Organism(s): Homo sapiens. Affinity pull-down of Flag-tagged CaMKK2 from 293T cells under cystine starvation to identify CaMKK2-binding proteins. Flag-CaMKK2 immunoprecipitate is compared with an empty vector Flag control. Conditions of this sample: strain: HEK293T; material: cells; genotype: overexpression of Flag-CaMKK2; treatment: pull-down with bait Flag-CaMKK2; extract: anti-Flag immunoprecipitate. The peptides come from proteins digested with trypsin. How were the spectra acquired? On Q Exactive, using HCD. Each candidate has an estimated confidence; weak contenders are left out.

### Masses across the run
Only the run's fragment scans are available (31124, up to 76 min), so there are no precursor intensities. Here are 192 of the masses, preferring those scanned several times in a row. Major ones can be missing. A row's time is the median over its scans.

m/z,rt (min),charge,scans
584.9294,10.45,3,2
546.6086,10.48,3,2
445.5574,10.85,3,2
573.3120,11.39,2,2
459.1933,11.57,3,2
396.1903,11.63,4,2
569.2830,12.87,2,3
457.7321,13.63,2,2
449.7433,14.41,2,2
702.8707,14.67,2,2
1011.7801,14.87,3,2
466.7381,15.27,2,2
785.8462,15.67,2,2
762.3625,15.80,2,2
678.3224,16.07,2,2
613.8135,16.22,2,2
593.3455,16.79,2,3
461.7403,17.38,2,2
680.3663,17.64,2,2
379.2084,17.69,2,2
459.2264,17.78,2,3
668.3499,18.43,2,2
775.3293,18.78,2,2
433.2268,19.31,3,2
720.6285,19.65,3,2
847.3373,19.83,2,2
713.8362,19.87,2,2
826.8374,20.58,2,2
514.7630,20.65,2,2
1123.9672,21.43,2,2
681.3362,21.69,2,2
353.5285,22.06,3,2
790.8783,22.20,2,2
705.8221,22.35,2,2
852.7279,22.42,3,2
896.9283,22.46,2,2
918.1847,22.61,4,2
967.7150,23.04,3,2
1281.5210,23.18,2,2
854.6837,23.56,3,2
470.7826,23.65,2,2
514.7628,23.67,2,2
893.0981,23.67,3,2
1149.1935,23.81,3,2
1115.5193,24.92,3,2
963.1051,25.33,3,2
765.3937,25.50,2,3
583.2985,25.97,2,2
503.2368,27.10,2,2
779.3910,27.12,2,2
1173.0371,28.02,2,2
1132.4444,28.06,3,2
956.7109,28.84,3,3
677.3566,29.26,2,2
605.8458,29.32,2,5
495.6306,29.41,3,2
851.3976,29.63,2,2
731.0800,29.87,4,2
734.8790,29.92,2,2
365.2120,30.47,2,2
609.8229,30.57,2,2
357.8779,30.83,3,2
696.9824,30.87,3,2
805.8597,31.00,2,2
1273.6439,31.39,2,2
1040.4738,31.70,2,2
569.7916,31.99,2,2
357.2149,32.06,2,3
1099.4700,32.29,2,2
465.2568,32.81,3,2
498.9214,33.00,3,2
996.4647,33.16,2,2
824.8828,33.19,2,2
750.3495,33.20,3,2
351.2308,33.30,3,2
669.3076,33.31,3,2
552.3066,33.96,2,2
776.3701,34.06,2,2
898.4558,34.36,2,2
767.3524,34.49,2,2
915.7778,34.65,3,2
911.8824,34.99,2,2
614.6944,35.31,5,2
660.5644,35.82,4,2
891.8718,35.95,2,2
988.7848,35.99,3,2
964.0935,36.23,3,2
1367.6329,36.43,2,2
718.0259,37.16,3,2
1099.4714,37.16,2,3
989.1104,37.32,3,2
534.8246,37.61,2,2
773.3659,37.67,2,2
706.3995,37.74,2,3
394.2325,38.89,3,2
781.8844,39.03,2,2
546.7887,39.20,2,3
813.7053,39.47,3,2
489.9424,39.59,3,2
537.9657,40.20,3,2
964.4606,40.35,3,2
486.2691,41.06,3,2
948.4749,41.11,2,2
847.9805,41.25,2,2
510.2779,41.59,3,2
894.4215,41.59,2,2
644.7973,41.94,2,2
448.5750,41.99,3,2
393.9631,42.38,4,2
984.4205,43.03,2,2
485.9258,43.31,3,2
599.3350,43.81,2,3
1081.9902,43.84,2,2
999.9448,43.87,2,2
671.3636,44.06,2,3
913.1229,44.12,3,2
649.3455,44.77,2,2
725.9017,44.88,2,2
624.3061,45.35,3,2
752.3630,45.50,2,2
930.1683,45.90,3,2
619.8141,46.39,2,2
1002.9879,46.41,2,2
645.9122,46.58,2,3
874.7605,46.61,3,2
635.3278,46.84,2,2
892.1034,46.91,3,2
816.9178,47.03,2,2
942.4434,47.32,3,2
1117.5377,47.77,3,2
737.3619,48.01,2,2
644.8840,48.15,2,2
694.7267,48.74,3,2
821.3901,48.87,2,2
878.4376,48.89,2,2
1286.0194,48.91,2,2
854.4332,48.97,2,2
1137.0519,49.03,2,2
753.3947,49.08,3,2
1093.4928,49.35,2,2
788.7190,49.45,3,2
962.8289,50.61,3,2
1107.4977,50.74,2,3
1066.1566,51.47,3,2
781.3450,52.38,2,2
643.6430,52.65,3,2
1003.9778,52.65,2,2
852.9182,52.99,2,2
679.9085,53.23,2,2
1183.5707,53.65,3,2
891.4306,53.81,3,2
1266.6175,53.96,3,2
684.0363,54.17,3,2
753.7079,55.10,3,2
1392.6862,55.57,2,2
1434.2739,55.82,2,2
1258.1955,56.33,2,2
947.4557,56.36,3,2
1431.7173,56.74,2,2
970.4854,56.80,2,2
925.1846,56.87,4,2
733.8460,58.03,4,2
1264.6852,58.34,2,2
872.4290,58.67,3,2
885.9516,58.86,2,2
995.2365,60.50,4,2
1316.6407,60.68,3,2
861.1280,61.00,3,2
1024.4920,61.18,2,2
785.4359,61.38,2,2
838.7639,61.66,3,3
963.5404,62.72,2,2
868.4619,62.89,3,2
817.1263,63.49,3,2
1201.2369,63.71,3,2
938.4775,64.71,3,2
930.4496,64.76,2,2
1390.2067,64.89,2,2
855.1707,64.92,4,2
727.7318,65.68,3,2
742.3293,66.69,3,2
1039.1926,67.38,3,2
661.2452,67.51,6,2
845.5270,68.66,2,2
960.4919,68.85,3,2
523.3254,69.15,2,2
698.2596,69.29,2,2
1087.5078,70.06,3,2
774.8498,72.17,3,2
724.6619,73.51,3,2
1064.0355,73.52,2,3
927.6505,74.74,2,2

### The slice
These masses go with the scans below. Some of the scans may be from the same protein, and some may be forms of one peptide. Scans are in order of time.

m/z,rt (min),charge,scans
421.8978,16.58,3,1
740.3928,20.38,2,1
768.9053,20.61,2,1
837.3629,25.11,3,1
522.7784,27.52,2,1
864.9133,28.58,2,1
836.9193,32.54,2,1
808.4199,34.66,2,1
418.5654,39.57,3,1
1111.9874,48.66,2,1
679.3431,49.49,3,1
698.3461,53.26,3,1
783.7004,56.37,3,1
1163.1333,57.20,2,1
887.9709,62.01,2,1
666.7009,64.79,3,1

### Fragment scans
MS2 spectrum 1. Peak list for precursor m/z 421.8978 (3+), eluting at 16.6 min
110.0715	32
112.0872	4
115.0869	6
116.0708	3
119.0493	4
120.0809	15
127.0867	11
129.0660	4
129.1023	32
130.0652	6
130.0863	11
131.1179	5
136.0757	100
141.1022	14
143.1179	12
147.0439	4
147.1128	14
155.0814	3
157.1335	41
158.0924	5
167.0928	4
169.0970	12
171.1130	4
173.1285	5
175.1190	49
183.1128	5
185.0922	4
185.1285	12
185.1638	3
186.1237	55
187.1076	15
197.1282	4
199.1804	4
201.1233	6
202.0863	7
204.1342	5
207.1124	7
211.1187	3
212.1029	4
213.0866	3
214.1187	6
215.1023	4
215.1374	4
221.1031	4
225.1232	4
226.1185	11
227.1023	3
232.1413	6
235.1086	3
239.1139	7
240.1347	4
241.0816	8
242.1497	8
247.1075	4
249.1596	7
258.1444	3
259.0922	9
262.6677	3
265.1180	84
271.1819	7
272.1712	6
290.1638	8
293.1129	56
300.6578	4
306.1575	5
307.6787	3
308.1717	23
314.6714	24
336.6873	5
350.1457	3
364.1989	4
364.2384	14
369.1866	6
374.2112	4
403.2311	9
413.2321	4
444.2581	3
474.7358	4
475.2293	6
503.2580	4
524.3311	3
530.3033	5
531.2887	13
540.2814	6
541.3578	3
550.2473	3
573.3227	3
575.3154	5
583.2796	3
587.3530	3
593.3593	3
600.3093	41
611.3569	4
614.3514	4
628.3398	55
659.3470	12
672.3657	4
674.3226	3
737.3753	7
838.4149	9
Best hit: ALLQTHPEAQR (confidence 0.99)
Fragment matches:
y1+: 175.1190
y3+: 374.2112
y4+: 503.2580
y5+: 600.3093
y5++: 300.6578
y6+: 737.3753
y6++: 369.1866
y7+: 838.4149
y9++: 540.2814
b2+: 185.1285
y1-NH3+: 158.0924
y5-NH3+: 583.2796
y8-H2O++: 474.7358
y8-NH3++: 475.2293
a2+: 157.1335
imm. H: 110.0715
imm. R-NH3: 112.0872

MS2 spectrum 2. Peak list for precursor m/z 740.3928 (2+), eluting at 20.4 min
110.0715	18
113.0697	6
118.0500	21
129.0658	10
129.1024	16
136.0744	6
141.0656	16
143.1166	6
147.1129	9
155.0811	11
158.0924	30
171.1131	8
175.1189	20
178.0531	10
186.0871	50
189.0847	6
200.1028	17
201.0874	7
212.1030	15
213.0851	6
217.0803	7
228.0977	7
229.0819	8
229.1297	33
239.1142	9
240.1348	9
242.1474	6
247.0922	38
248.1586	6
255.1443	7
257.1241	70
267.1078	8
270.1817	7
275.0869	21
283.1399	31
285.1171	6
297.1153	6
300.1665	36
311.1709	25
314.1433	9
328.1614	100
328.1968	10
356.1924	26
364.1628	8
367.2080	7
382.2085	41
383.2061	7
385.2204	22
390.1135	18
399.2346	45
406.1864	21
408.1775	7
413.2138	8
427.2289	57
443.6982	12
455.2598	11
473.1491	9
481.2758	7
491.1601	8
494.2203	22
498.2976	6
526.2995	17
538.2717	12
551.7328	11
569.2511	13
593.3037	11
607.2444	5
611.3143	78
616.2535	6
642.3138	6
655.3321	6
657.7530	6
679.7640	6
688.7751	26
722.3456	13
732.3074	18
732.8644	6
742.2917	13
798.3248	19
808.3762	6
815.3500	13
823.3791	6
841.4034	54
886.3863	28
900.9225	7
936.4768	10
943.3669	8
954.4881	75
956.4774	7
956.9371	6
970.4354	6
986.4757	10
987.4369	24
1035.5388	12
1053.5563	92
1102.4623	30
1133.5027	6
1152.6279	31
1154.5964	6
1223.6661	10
Best hit: AGGAAVVITEPEHTK (confidence 0.99)
Fragment matches:
y1+: 147.1129
y2+: 248.1586
y3+: 385.2204
y5+: 611.3143
y7+: 841.4034
y8+: 954.4881
y9+: 1053.5563
y10+: 1152.6279
y11+: 1223.6661
b2+: 129.0658
b3+: 186.0871
b4+: 257.1241
b5+: 328.1614
b6+: 427.2289
b7+: 526.2995
y1-H2O+: 129.1024
y3-H2O+: 367.2080
y5-H2O+: 593.3037
y6-H2O+: 722.3456
y8-H2O+: 936.4768
y9-H2O+: 1035.5388
b4-H2O+: 239.1142
a3+: 158.0924
a4+: 229.1297
a5+: 300.1665
a6+: 399.2346
AV-CO internal: 143.1166
AV internal: 171.1131
GAA internal: 200.1028
AAV internal: 242.1474
EH internal: 267.1078
AVV internal: 270.1817
PEH internal: 364.1628
imm. H: 110.0715

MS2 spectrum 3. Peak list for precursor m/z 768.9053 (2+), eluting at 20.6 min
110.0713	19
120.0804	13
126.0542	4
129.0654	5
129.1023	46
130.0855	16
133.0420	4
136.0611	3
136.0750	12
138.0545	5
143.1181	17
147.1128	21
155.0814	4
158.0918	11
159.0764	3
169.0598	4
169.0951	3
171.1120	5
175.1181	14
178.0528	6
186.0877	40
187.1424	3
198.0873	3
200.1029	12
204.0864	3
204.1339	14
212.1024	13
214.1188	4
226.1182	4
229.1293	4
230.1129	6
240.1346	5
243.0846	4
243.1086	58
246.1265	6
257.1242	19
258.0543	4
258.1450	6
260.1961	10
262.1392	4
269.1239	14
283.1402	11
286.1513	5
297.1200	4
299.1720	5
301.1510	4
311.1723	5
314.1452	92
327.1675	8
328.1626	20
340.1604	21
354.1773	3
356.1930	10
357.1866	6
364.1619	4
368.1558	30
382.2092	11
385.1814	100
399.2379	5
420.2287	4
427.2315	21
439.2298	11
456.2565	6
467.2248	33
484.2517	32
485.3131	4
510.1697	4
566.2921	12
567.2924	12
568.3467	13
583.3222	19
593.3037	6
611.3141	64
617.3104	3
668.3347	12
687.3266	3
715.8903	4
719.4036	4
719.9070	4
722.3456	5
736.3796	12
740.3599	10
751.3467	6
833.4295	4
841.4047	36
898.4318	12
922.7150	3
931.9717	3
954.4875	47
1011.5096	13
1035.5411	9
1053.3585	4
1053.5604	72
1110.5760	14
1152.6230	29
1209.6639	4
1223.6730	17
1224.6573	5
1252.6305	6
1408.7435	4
Compared with scan 2, the neutral mass is about 57.03 Da heavier. Shared peaks include scan 2's y1+, y5+, y7+, y8+, y9+, y10+ and y11+. Shifted by that mass: that scan's b2+ to 186.0877, b3+ to 243.1086, b4+ to 314.1452, b5+ to 385.1814, b6+ to 484.2517.
Best hit: [Carbamidomethyl]-AGGAAVVITEPEHTK (confidence 0.85) or something else (confidence 0.15)
Fragment matches:
y1+: 147.1128
y5+: 611.3141
y6+: 740.3599
y7+: 841.4047
y8+: 954.4875
y9+: 1053.5604
y10+: 1152.6230
y11+: 1223.6730
y14+: 1408.7435
b1+: 129.0654
b2+: 186.0877
b3+: 243.1086
b4+: 314.1452
b5+: 385.1814
b6+: 484.2517
b7+: 583.3222
y1-H2O+: 129.1023
y1-NH3+: 130.0855
y5-H2O+: 593.3037
y6-H2O+: 722.3456
y9-H2O+: 1035.5411
a2+: 158.0918
a4+: 286.1513
a5+: 357.1866
a6+: 456.2565
AV-CO internal: 143.1181
AV internal: 171.1120
GAA internal: 200.1029
GGAA internal: 257.1242
GAAV internal: 299.1720
PEH internal: 364.1619
EHT internal: 368.1558
imm. H: 110.0713

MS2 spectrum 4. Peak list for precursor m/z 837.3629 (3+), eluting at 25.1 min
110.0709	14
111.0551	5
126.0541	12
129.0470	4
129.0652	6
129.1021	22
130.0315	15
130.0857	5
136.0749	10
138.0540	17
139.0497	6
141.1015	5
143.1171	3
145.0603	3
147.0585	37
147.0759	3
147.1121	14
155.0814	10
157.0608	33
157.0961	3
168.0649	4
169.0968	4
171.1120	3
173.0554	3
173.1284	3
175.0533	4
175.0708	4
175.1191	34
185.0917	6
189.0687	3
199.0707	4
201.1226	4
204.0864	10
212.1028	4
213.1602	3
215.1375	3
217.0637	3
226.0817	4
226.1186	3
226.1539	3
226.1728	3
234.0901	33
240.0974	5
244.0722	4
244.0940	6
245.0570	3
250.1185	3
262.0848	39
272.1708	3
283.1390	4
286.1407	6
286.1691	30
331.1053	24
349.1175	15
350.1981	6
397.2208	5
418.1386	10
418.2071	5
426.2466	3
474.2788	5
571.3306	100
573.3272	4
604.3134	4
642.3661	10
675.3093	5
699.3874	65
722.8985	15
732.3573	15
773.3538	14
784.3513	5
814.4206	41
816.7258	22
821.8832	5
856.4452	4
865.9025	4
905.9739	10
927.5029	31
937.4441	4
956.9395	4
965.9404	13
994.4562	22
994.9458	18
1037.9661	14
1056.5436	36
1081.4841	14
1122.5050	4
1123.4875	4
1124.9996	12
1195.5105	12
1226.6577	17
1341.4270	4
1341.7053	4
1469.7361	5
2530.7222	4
Best hit: C[Propionamide]SSSSGGGSSGDEDGLELDGAPGGGKR (confidence 0.75) or something else (confidence 0.25)
Fragment matches:
y1+: 175.1191
y5+: 474.2788
y6+: 571.3306
y6++: 286.1691
y7+: 642.3661
y8+: 699.3874
y8++: 350.1981
y9+: 814.4206
y10+: 927.5029
y11+: 1056.5436
y13+: 1226.6577
y17++: 821.8832
y21++: 965.9404
y22++: 994.4562
y23++: 1037.9661
y24++: 1081.4841
y25++: 1124.9996
b2+: 262.0848
b3+: 349.1175
y21-H2O++: 956.9395
b2-H2O+: 244.0722
b3-H2O+: 331.1053
b4-H2O+: 418.1386
a1+: 147.0585
a2+: 234.0901
GA internal: 129.0652
AP-CO internal: 141.1015
GL-CO internal: 143.1171
SG internal: 145.0603
SS-CO internal: 147.0759
PG internal: 155.0814
SS-H2O internal: 157.0608
AP internal: 169.0968
GL internal: 171.1120
GD internal: 173.0554
SS internal: 175.0708
PGG internal: 212.1028
GAP internal: 226.1186
DGA internal: 244.0940
GAPG internal: 283.1390
DGL internal: 286.1407
PGGGK internal: 397.2208

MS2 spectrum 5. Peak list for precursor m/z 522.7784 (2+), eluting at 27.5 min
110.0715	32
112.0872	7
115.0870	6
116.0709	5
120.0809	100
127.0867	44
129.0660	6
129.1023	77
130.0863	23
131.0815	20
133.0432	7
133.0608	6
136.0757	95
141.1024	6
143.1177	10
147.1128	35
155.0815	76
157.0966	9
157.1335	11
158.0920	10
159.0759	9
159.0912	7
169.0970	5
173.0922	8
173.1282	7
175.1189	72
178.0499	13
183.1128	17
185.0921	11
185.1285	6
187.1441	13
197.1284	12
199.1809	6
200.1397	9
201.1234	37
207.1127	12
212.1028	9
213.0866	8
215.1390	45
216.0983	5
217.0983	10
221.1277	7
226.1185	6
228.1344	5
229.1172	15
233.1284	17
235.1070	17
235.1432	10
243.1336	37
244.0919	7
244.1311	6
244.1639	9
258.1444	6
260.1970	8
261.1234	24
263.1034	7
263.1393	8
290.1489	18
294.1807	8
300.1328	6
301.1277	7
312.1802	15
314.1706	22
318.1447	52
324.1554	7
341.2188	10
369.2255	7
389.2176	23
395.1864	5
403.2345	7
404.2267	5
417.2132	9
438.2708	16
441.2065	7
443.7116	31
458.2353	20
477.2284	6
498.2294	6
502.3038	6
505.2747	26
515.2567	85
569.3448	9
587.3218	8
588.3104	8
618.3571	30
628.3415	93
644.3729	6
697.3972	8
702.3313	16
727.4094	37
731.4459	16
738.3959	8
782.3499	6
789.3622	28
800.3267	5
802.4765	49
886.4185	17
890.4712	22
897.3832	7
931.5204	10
Best hit: GPYVLGPADR (confidence 0.99)
Fragment matches:
y1+: 175.1189
y2+: 290.1489
y4+: 458.2353
y5+: 515.2567
y6+: 628.3415
y7+: 727.4094
y8+: 890.4712
b2+: 155.0815
b3+: 318.1447
b4+: 417.2132
b6+: 587.3218
y1-NH3+: 158.0920
y4-NH3+: 441.2065
y5-NH3+: 498.2294
b3-H2O+: 300.1328
a2+: 127.0867
a4+: 389.2176
GPA internal: 226.1185
imm. R-NH3: 112.0872
imm. Y: 136.0757
Further peaks fit a co-eluting peptide: LEALITQTR/2 at m/z 522.81, with b2+ 243.1336, b3+ 314.1706, y3+ 404.2267, y4+ 505.2747, y5+ 618.3571, y6+ 731.4459, y7+ 802.4765, y8+ 931.5204

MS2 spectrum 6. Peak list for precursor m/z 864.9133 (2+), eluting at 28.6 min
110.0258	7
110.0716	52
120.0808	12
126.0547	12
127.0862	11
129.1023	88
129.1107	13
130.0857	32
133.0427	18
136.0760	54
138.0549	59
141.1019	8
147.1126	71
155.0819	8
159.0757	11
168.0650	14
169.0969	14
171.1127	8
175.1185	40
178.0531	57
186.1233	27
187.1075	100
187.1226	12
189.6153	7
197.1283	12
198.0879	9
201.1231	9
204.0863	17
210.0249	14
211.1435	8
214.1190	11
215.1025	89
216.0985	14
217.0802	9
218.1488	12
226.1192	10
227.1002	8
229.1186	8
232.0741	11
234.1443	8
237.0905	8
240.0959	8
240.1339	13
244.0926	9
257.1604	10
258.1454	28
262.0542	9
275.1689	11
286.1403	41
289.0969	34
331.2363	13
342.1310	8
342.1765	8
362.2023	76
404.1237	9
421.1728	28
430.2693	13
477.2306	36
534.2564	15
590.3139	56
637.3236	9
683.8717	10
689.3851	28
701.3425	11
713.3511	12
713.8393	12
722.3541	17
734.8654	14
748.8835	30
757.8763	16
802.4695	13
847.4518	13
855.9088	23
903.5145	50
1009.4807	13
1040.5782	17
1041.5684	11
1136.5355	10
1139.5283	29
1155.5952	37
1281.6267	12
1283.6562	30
Best hit: DVAC[Carbamidomethyl]GAN[Deamidated]HTLVLDSQK (confidence 0.99)
Fragment matches:
y1+: 147.1126
y2+: 275.1689
y3+: 362.2023
y4+: 477.2306
y5+: 590.3139
y6+: 689.3851
y7+: 802.4695
y8+: 903.5145
y9+: 1040.5782
y10+: 1155.5952
y12+: 1283.6562
y13++: 722.3541
y14++: 757.8763
b2+: 215.1025
b3+: 286.1403
b11+: 1139.5283
y1-H2O+: 129.1023
y1-NH3+: 130.0857
y2-H2O+: 257.1604
y13-H2O++: 713.3511
y13-NH3++: 713.8393
a2+: 187.1075
a3+: 258.1454
precursor-H2O++: 855.9088
VA internal: 171.1127
SQ-H2O internal: 198.0879
LD-CO internal: 201.1231
SQ internal: 216.0985
LD internal: 229.1186
AC[Carbamidomethyl] internal: 232.0741
GAN[Deamidated] internal: 244.0926
AC[Carbamidomethyl]G internal: 289.0969
C[Carbamidomethyl]GAN[Deamidated] internal: 404.1237
imm. H: 110.0716
imm. C(cam): 133.0427

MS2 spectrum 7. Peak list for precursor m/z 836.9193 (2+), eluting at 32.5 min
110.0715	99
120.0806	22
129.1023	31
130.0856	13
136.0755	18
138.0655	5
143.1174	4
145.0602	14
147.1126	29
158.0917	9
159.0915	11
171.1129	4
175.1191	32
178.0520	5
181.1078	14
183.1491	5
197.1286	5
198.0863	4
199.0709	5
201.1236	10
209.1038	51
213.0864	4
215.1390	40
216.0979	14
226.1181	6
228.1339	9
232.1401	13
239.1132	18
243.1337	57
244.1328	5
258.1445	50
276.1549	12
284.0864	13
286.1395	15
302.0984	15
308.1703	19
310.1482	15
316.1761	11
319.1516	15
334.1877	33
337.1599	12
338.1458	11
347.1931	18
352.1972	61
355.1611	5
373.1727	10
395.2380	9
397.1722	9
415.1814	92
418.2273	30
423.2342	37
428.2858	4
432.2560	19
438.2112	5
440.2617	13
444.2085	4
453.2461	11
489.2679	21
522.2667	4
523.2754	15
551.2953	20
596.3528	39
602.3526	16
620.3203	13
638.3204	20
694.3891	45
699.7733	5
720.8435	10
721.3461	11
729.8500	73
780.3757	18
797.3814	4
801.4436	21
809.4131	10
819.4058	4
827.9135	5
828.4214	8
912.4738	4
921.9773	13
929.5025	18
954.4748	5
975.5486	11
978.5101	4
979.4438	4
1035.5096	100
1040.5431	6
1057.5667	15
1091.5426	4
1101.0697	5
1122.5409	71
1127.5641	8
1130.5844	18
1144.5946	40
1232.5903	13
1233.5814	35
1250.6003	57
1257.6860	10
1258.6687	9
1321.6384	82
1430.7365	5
Best hit: IED[Carbamidomethyl]LSQEAQLAAAEK (confidence 0.70) or [Carbamidomethyl]-IEDLSQEAQLAAAEK (confidence 0.15)
Positional isomers that this scan does not fully resolve.
Fragment matches for the leading candidate:
y1+: 147.1126
y2+: 276.1549
y3+: 347.1931
y4+: 418.2273
y5+: 489.2679
y6+: 602.3526
y8+: 801.4436
y12+: 1258.6687
y13+: 1430.7365
y14++: 780.3757
b2+: 243.1337
b3+: 415.1814
y1-H2O+: 129.1023
y1-NH3+: 130.0856
y2-H2O+: 258.1445
y9-H2O+: 912.4738
y10-H2O+: 1040.5431
y11-H2O+: 1127.5641
b3-H2O+: 397.1722
a2+: 215.1390
precursor-H2O++: 827.9135
precursor-NH3++: 828.4214
D[Carbamidomethyl]LS-H2O internal: 355.1611
D[Carbamidomethyl]LS internal: 373.1727

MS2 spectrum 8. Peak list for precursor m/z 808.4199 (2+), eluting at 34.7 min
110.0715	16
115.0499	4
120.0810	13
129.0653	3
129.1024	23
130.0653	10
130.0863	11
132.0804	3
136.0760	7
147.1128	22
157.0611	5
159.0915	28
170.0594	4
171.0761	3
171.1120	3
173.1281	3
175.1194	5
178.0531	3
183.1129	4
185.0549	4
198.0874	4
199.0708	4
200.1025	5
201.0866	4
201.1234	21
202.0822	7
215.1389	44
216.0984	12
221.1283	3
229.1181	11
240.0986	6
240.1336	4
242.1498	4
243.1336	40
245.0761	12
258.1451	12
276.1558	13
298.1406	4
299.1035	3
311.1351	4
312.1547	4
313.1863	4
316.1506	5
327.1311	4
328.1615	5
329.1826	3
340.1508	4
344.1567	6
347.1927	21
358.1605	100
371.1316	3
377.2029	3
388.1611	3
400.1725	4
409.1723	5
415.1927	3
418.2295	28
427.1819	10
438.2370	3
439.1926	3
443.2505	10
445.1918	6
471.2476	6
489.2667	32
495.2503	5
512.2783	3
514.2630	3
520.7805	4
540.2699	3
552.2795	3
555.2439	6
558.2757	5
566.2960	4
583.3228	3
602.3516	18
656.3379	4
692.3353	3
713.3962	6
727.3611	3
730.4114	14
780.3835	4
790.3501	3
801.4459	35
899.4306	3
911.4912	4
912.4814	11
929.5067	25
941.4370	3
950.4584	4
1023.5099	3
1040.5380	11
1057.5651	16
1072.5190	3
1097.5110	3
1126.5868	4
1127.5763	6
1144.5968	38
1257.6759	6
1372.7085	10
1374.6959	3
Best hit: IEDLSQQAQLAAAEK isolated at M+1 (confidence 0.90)
Fragment matches:
y1+: 147.1128
y2+: 276.1558
y3+: 347.1927
y4+: 418.2295
y5+: 489.2667
y6+: 602.3516
y7+: 730.4114
y8+: 801.4459
y9+: 929.5067
y10+: 1057.5651
y11+: 1144.5968
y12+: 1257.6759
y13+: 1372.7085
b2+: 243.1336
b3+: 358.1605
b4+: 471.2476
b5+: 558.2757
y1-H2O+: 129.1024
y1-NH3+: 130.0863
y2-H2O+: 258.1451
y3-H2O+: 329.1826
y9-H2O+: 911.4912
y9-NH3+: 912.4814
y10-NH3+: 1040.5380
y11-NH3+: 1127.5763
b3-H2O+: 340.1508
b5-H2O+: 540.2699
a2+: 215.1389
a4+: 443.2505
LS-CO internal: 173.1281
LS-H2O internal: 183.1129
SQ-H2O internal: 198.0874
QA internal: 200.1025
AE internal: 201.0866
LS internal: 201.1234
SQ internal: 216.0984
DL internal: 229.1181
QL internal: 242.1498
ED internal: 245.0761
DLS-H2O internal: 298.1406
AQL internal: 313.1863
DLS internal: 316.1506
QQA internal: 328.1615
SQQ internal: 344.1567
SQQA internal: 415.1927
EDLS internal: 445.1918

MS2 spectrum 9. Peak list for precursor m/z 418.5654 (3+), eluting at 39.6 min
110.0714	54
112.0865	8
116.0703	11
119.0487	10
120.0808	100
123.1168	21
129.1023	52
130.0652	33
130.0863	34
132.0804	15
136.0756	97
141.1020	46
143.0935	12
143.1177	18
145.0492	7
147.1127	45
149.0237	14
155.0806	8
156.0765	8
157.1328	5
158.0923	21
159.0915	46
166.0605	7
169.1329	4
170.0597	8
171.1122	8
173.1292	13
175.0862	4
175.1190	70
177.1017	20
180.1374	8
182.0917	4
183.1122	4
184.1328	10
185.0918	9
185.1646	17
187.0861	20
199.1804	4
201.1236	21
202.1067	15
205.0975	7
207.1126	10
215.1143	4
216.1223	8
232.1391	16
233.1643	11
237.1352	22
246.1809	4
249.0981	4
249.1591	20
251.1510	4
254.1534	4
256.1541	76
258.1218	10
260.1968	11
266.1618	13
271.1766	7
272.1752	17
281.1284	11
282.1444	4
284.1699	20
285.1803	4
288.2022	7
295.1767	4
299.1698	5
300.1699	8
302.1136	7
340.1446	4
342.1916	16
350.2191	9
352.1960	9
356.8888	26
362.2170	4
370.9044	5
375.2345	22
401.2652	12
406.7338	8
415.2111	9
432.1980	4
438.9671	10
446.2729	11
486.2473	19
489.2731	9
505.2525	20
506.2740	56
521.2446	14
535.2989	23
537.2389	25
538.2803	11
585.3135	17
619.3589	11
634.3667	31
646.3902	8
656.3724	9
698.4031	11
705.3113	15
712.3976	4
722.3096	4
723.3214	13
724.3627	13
Best hit: QAVAWLVAMHK (confidence 0.99)
Fragment matches:
y1+: 147.1127
y2+: 284.1699
y3+: 415.2111
y4+: 486.2473
y5+: 585.3135
y6+: 698.4031
b3+: 299.1698
y1-H2O+: 129.1023
y1-NH3+: 130.0863
y2-H2O+: 266.1618
b2-H2O+: 182.0917
b3-NH3+: 282.1444
b4-H2O+: 352.1960
b5-H2O+: 538.2803
a3+: 271.1766
imm. H: 110.0714
imm. W: 159.0915

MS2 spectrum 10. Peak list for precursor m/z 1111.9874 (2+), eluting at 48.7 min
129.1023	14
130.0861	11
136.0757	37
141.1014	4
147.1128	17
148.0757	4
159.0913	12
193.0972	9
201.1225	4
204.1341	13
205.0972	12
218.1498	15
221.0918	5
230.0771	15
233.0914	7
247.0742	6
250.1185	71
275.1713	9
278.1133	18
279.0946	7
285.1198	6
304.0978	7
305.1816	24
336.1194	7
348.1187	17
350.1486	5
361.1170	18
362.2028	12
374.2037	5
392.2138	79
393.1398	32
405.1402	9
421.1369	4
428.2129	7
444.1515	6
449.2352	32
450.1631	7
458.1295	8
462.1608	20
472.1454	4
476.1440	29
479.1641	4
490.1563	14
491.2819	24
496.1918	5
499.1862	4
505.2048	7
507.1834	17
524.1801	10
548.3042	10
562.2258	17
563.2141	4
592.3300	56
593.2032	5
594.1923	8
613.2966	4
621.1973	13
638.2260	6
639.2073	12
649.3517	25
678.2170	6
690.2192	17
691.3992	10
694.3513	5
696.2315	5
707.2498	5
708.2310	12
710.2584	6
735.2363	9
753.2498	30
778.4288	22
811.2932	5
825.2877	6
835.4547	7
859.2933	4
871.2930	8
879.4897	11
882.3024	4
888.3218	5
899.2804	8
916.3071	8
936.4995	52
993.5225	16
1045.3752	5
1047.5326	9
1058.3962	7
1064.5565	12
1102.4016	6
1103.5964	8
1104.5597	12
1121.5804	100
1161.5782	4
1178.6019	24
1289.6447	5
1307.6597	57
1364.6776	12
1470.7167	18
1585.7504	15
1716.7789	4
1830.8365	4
Best hit: unidentified

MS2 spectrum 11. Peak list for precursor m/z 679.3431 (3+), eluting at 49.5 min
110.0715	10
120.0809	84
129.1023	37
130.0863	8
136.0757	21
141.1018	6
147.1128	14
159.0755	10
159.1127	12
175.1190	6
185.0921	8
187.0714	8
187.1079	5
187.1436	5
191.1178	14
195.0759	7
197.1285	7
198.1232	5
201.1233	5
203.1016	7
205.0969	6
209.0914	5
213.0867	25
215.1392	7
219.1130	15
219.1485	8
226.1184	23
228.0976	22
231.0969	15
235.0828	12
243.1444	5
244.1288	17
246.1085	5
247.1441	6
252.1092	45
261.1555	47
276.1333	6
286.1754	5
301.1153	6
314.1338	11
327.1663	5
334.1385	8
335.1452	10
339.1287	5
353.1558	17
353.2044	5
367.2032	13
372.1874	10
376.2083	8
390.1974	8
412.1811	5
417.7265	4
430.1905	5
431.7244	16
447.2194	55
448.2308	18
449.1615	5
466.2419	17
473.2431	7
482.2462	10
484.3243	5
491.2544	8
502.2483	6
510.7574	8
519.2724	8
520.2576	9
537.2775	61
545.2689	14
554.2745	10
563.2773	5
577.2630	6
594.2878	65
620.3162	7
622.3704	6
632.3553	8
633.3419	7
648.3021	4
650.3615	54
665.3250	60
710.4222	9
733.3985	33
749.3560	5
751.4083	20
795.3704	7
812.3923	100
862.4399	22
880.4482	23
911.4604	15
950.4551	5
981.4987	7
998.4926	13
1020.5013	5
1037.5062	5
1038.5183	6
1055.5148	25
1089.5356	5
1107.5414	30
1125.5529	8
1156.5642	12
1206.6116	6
Best hit: NHTLALTETGSVFAFGENK (confidence 0.99)
Fragment matches:
y1+: 147.1128
y2+: 261.1555
y3+: 390.1974
y4+: 447.2194
y5+: 594.2878
y6+: 665.3250
y7+: 812.3923
y8+: 911.4604
y9+: 998.4926
y10+: 1055.5148
y11+: 1156.5642
b2+: 252.1092
b3+: 353.1558
b4+: 466.2419
b5+: 537.2775
b6+: 650.3615
b7+: 751.4083
b7++: 376.2083
b8+: 880.4482
b9+: 981.4987
b9++: 491.2544
b10+: 1038.5183
b11+: 1125.5529
b11++: 563.2773
y1-H2O+: 129.1023
y1-NH3+: 130.0863
y2-H2O+: 243.1444
y2-NH3+: 244.1288
y3-H2O+: 372.1874
y4-NH3+: 430.1905
y5-NH3+: 577.2630
y6-NH3+: 648.3021
y7-NH3+: 795.3704
y10-H2O+: 1037.5062
b2-NH3+: 235.0828
b3-H2O+: 335.1452
b4-H2O+: 448.2308
b5-H2O+: 519.2724
b6-H2O+: 632.3553
b7-H2O+: 733.3985
b7-H2O++: 367.2032
b8-H2O+: 862.4399
b8-H2O++: 431.7244
b9-H2O++: 482.2462
b10-H2O+: 1020.5013
b10-H2O++: 510.7574
b11-H2O+: 1107.5414
b11-H2O++: 554.2745
b12-H2O+: 1206.6116
a6+: 622.3704
TG internal: 159.0755
SV-CO internal: 159.1127
GE internal: 187.0714
SV internal: 187.1079
TL-CO internal: 187.1436
FA-CO internal: 191.1178
TL-H2O internal: 197.1285
TE-CO internal: 203.1016
FG internal: 205.0969
TE-H2O internal: 213.0867
TL internal: 215.1392
FA internal: 219.1130
VF-CO internal: 219.1485
TGS-H2O internal: 228.0976
TE internal: 231.0969
TGS internal: 246.1085
VF internal: 247.1441
AFG internal: 276.1333
TLA internal: 286.1754
GEN internal: 301.1153
FGE internal: 334.1385
imm. H: 110.0715
imm. F: 120.0809

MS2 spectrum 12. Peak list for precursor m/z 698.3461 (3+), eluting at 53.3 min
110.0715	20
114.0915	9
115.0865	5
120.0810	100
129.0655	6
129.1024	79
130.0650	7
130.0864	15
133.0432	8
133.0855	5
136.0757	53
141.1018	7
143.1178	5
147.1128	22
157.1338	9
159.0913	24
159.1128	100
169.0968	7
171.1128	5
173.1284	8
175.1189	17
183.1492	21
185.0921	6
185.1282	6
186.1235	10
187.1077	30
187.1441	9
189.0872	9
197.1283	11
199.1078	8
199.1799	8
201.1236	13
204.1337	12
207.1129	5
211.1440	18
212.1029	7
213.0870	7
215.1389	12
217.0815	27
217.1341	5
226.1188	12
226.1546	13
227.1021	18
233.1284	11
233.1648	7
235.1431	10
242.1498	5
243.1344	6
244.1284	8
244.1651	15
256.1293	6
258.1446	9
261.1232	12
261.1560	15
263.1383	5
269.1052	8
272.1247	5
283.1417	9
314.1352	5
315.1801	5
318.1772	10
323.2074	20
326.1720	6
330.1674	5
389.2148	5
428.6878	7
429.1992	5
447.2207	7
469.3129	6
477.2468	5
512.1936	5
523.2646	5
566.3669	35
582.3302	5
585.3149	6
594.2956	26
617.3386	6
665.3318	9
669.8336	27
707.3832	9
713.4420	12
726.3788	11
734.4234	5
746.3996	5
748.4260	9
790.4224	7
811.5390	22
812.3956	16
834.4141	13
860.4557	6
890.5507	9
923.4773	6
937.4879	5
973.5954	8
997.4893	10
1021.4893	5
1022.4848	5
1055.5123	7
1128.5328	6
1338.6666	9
Best hit: NH[Carbamidomethyl]TLALTETGSVFAFGENK (confidence 0.40) or [Carbamidomethyl]-NHTLALTETGSVFAFGENK (confidence 0.30) or something else (confidence 0.30)
Positional isomers that this scan does not fully resolve.
Fragment matches for the leading candidate:
y1+: 147.1128
y2+: 261.1560
y4+: 447.2207
y6+: 665.3318
y7+: 812.3956
y10+: 1055.5123
b4+: 523.2646
b5+: 594.2956
b6+: 707.3832
b8+: 937.4879
y1-H2O+: 129.1024
y1-NH3+: 130.0864
y2-NH3+: 244.1284
b7-H2O+: 790.4224
b9-NH3+: 1021.4893
imm. H: 110.0715
imm. F: 120.0810
b9-NH3+ iso1: 1022.4848

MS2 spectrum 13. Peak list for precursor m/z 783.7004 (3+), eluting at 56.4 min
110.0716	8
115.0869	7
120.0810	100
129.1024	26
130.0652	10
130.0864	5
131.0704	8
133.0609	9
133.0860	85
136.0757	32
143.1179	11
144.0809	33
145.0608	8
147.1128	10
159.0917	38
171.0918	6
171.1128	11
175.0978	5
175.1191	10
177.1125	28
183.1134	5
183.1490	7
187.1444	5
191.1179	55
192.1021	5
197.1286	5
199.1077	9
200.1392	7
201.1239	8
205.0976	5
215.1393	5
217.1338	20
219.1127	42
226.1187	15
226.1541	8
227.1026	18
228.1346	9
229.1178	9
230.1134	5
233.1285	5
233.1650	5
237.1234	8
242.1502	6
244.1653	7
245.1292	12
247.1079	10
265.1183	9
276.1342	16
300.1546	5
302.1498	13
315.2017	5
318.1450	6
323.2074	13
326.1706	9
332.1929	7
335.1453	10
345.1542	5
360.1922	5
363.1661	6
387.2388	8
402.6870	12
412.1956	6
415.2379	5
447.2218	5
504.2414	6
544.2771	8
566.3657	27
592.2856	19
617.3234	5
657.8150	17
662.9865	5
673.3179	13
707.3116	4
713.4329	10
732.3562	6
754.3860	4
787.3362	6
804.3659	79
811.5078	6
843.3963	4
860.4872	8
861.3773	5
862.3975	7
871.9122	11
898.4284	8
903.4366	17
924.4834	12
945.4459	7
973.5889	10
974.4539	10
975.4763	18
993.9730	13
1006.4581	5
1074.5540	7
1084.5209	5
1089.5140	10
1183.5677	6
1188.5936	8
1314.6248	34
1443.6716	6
Best hit: AFGSPFGLEEPQWVPDKEC[Carbamidomethyl]R (confidence 0.99)
Fragment matches:
y1+: 175.1191
y2+: 335.1453
y4+: 592.2856
y5+: 707.3116
y6+: 804.3659
y6++: 402.6870
y7+: 903.4366
y8+: 1089.5140
y10+: 1314.6248
y10++: 657.8150
y11+: 1443.6716
y13++: 843.3963
y14++: 871.9122
y15++: 945.4459
y16++: 993.9730
b2+: 219.1127
b3+: 276.1342
b4+: 363.1661
y6-NH3+: 787.3362
b4-H2O+: 345.1542
a2+: 191.1179
GLE internal: 300.1546
PFG internal: 302.1498
PQW internal: 412.1956
FGLE internal: 447.2218
PFGLE internal: 544.2771
PFGLEE internal: 673.3179
imm. F: 120.0810
imm. W: 159.0917

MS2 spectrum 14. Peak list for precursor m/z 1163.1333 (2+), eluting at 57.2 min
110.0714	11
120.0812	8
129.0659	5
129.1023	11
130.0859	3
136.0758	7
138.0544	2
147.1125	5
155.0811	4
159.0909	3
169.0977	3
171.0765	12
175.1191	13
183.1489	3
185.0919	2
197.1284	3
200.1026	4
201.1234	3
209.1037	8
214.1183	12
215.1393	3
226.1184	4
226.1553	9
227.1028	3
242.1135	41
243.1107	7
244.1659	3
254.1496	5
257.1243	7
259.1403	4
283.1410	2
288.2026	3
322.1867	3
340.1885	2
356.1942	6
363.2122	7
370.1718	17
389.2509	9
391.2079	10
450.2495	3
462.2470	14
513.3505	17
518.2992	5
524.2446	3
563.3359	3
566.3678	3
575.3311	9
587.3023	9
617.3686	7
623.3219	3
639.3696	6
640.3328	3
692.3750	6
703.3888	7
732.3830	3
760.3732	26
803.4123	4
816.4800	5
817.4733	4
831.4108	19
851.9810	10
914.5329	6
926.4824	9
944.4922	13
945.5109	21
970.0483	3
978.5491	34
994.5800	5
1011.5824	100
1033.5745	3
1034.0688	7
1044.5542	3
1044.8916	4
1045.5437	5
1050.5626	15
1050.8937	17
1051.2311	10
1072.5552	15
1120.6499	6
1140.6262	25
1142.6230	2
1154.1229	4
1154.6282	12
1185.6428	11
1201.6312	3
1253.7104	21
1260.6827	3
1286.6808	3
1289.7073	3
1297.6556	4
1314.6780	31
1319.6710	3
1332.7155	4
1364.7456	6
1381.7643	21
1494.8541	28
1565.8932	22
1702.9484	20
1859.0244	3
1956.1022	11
Best hit: [Acetyl]-AGAQPGVHALQLEPPTVVETLR (confidence 0.99)
Fragment matches:
y1+: 175.1191
y2+: 288.2026
y3+: 389.2509
y4+: 518.2992
y5+: 617.3686
y7+: 817.4733
y8+: 914.5329
y9+: 1011.5824
y10+: 1140.6262
y11+: 1253.7104
y12+: 1381.7643
y13+: 1494.8541
y14+: 1565.8932
y15+: 1702.9484
y15++: 851.9810
y17+: 1859.0244
y18+: 1956.1022
y18++: 978.5491
b2+: 171.0765
b3+: 242.1135
b4+: 370.1718
b6+: 524.2446
b7+: 623.3219
b8+: 760.3732
b9+: 831.4108
b10+: 944.4922
b11+: 1072.5552
b12+: 1185.6428
b13+: 1314.6780
y12-NH3+: 1364.7456
y19-H2O++: 1033.5745
y19-NH3++: 1034.0688
b10-H2O+: 926.4824
b13-NH3+: 1297.6556
a3+: 214.1183
a8+: 732.3830
a9+: 803.4123
a11+: 1044.5542
a13+: 1286.6808
precursor-H2O++: 1154.1229
precursor-NH3++: 1154.6282
GA internal: 129.0659
PG internal: 155.0811
TL-H2O internal: 197.1284
AQ internal: 200.1026
TV internal: 201.1234
HA internal: 209.1037
TL internal: 215.1393
QP internal: 226.1184
EP internal: 227.1028
PGV internal: 254.1496
GAQ internal: 257.1243
QPG internal: 283.1410
HAL internal: 322.1867
LEP internal: 340.1885
PGVH internal: 391.2079
HALQ internal: 450.2495
PGVHA internal: 462.2470
PGVHAL internal: 575.3311
imm. H: 110.0714

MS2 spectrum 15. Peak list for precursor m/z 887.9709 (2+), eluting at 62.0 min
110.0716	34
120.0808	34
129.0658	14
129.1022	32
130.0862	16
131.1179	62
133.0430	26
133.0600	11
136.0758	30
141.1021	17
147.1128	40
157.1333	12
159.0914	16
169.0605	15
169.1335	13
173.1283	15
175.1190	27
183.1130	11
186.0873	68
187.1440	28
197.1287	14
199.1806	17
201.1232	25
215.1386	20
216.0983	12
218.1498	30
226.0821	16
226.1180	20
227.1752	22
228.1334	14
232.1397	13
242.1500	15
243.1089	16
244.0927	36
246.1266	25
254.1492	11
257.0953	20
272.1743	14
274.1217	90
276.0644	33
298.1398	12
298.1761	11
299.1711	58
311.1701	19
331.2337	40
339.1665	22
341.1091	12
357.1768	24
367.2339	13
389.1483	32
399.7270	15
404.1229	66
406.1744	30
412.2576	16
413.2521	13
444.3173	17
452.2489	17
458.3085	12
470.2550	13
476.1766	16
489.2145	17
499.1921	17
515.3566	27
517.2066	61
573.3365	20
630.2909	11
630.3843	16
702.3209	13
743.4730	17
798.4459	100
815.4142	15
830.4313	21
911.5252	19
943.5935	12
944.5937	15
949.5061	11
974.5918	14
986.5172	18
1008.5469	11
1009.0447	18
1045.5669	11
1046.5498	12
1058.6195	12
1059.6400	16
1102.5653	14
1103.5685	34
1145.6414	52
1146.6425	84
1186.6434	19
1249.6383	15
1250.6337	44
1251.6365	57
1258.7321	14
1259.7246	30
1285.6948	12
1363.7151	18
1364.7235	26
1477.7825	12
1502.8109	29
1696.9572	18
Best hit: GQLLIFGATN[Deamidated]WDLIGR (confidence 0.30) or GQLLIFGATNWDLIGR isolated at M+1 (confidence 0.05) or something else (confidence 0.65)
Deamidation and a 13C precursor both add about 1 Da.
Fragment matches for the leading candidate:
y1+: 175.1190
y2+: 232.1397
y4+: 458.3085
y5+: 573.3365
y10+: 1103.5685
y11+: 1250.6337
y12+: 1363.7151
b2+: 186.0873
b3+: 299.1711
b4+: 412.2576
b2-NH3+: 169.0605
imm. F: 120.0808
imm. W: 159.0914
y11+ iso1: 1251.6365
y12+ iso1: 1364.7235

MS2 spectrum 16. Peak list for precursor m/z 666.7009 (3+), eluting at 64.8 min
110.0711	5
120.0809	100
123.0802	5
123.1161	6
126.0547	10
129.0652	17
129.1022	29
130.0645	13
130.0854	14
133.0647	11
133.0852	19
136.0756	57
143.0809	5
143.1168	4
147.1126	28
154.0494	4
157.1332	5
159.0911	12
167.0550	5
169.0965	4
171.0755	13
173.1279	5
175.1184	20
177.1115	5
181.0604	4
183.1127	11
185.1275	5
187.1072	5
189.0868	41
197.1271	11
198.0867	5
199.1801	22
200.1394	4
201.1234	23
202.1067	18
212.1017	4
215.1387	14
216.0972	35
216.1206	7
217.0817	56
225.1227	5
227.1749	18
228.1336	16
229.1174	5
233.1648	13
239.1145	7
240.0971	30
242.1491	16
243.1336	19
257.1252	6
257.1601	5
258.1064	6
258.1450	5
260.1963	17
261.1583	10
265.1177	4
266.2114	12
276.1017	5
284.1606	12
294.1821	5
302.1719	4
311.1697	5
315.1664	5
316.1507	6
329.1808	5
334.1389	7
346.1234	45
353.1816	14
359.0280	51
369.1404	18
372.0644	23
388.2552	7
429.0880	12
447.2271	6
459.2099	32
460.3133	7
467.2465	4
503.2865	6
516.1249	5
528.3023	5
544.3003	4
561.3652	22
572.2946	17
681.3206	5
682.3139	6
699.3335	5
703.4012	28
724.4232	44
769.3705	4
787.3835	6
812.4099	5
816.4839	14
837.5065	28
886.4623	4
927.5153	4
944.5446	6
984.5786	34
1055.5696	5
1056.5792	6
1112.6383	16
Best hit: SEELLSQVQFLYTSLLK (confidence 0.99)
Fragment matches:
y1+: 147.1126
y2+: 260.1963
y4+: 460.3133
y5+: 561.3652
y6+: 724.4232
y7+: 837.5065
y8+: 984.5786
y9+: 1112.6383
b2+: 217.0817
b3+: 346.1234
b4+: 459.2099
b5+: 572.2946
b7+: 787.3835
b8+: 886.4623
y1-H2O+: 129.1022
y1-NH3+: 130.0854
b7-H2O+: 769.3705
a2+: 189.0868
a5+: 544.3003
LS-CO internal: 173.1279
LS-H2O internal: 183.1127
SQ-H2O internal: 198.0867
LL-CO internal: 199.1801
QV-CO internal: 200.1394
LS internal: 201.1234
EL-CO internal: 215.1387
SQ internal: 216.0972
EL-H2O internal: 225.1227
LL internal: 227.1749
QV internal: 228.1336
FL-CO internal: 233.1648
EL internal: 243.1336
FL internal: 261.1583
YT internal: 265.1177
TSL-H2O internal: 284.1606
TSL internal: 302.1719
LSQ-H2O internal: 311.1697
SQV internal: 315.1664
LSQ internal: 329.1808
imm. F: 120.0809
imm. Y: 136.0756

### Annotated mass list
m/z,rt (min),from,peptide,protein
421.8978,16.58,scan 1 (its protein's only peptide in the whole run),ALLQTHPEAQR,FLYWCH2 (rests on one peptide)
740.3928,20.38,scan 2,AGGAAVVITEPEHTK,RCC2
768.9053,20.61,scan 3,[Carbamidomethyl]-AGGAAVVITEPEHTK,RCC2
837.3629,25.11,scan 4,C[Propionamide]SSSSGGGSSGDEDGLELDGAPGGGKR (uncertain),"RCC2, if the peptide is right"
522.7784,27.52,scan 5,GPYVLGPADR,PLCB3
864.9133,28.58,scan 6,DVAC[Carbamidomethyl]GAN[Deamidated]HTLVLDSQK,RCC2
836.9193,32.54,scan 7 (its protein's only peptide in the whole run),IED[Carbamidomethyl]LSQEAQLAAAEK (site uncertain),NACA4P (rests on one peptide)
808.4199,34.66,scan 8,IEDLSQQAQLAAAEK isolated at M+1,NACA
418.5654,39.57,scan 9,QAVAWLVAMHK,ZFYVE21
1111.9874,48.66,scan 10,unknown,-
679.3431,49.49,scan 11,NHTLALTETGSVFAFGENK,RCC2
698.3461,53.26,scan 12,NH[Carbamidomethyl]TLALTETGSVFAFGENK (only a guess),"RCC2, if the peptide is right"
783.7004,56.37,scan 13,AFGSPFGLEEPQWVPDKEC[Carbamidomethyl]R,ZFYVE21
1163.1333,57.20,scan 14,[Acetyl]-AGAQPGVHALQLEPPTVVETLR,PLCB3
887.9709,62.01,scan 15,GQLLIFGATN[Deamidated]WDLIGR (only a guess),"RCC2, if the peptide is right"
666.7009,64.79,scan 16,SEELLSQVQFLYTSLLK,CEP55

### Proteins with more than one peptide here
- Scans 2, 3, 6 and 11: 3 peptides of Protein RCC2 (RCC2, Q9P258). These scans cover residues 78-92, 212-230 and 334-349 of its 522 residues. Scans 4, 12 and 15 may belong here too.
- Scans 5 and 14: 2 peptides of 1-phosphatidylinositol 4,5-bisphosphate phosphodiesterase beta-3 (PLCB3, Q01970). These scans cover residues 2-23 and 546-555 of its 1234 residues.
- Scans 9 and 13: 2 peptides of Zinc finger FYVE domain-containing protein 21 (ZFYVE21, Q9BQ24). These scans cover residues 29-48 and 213-223 of its 234 residues.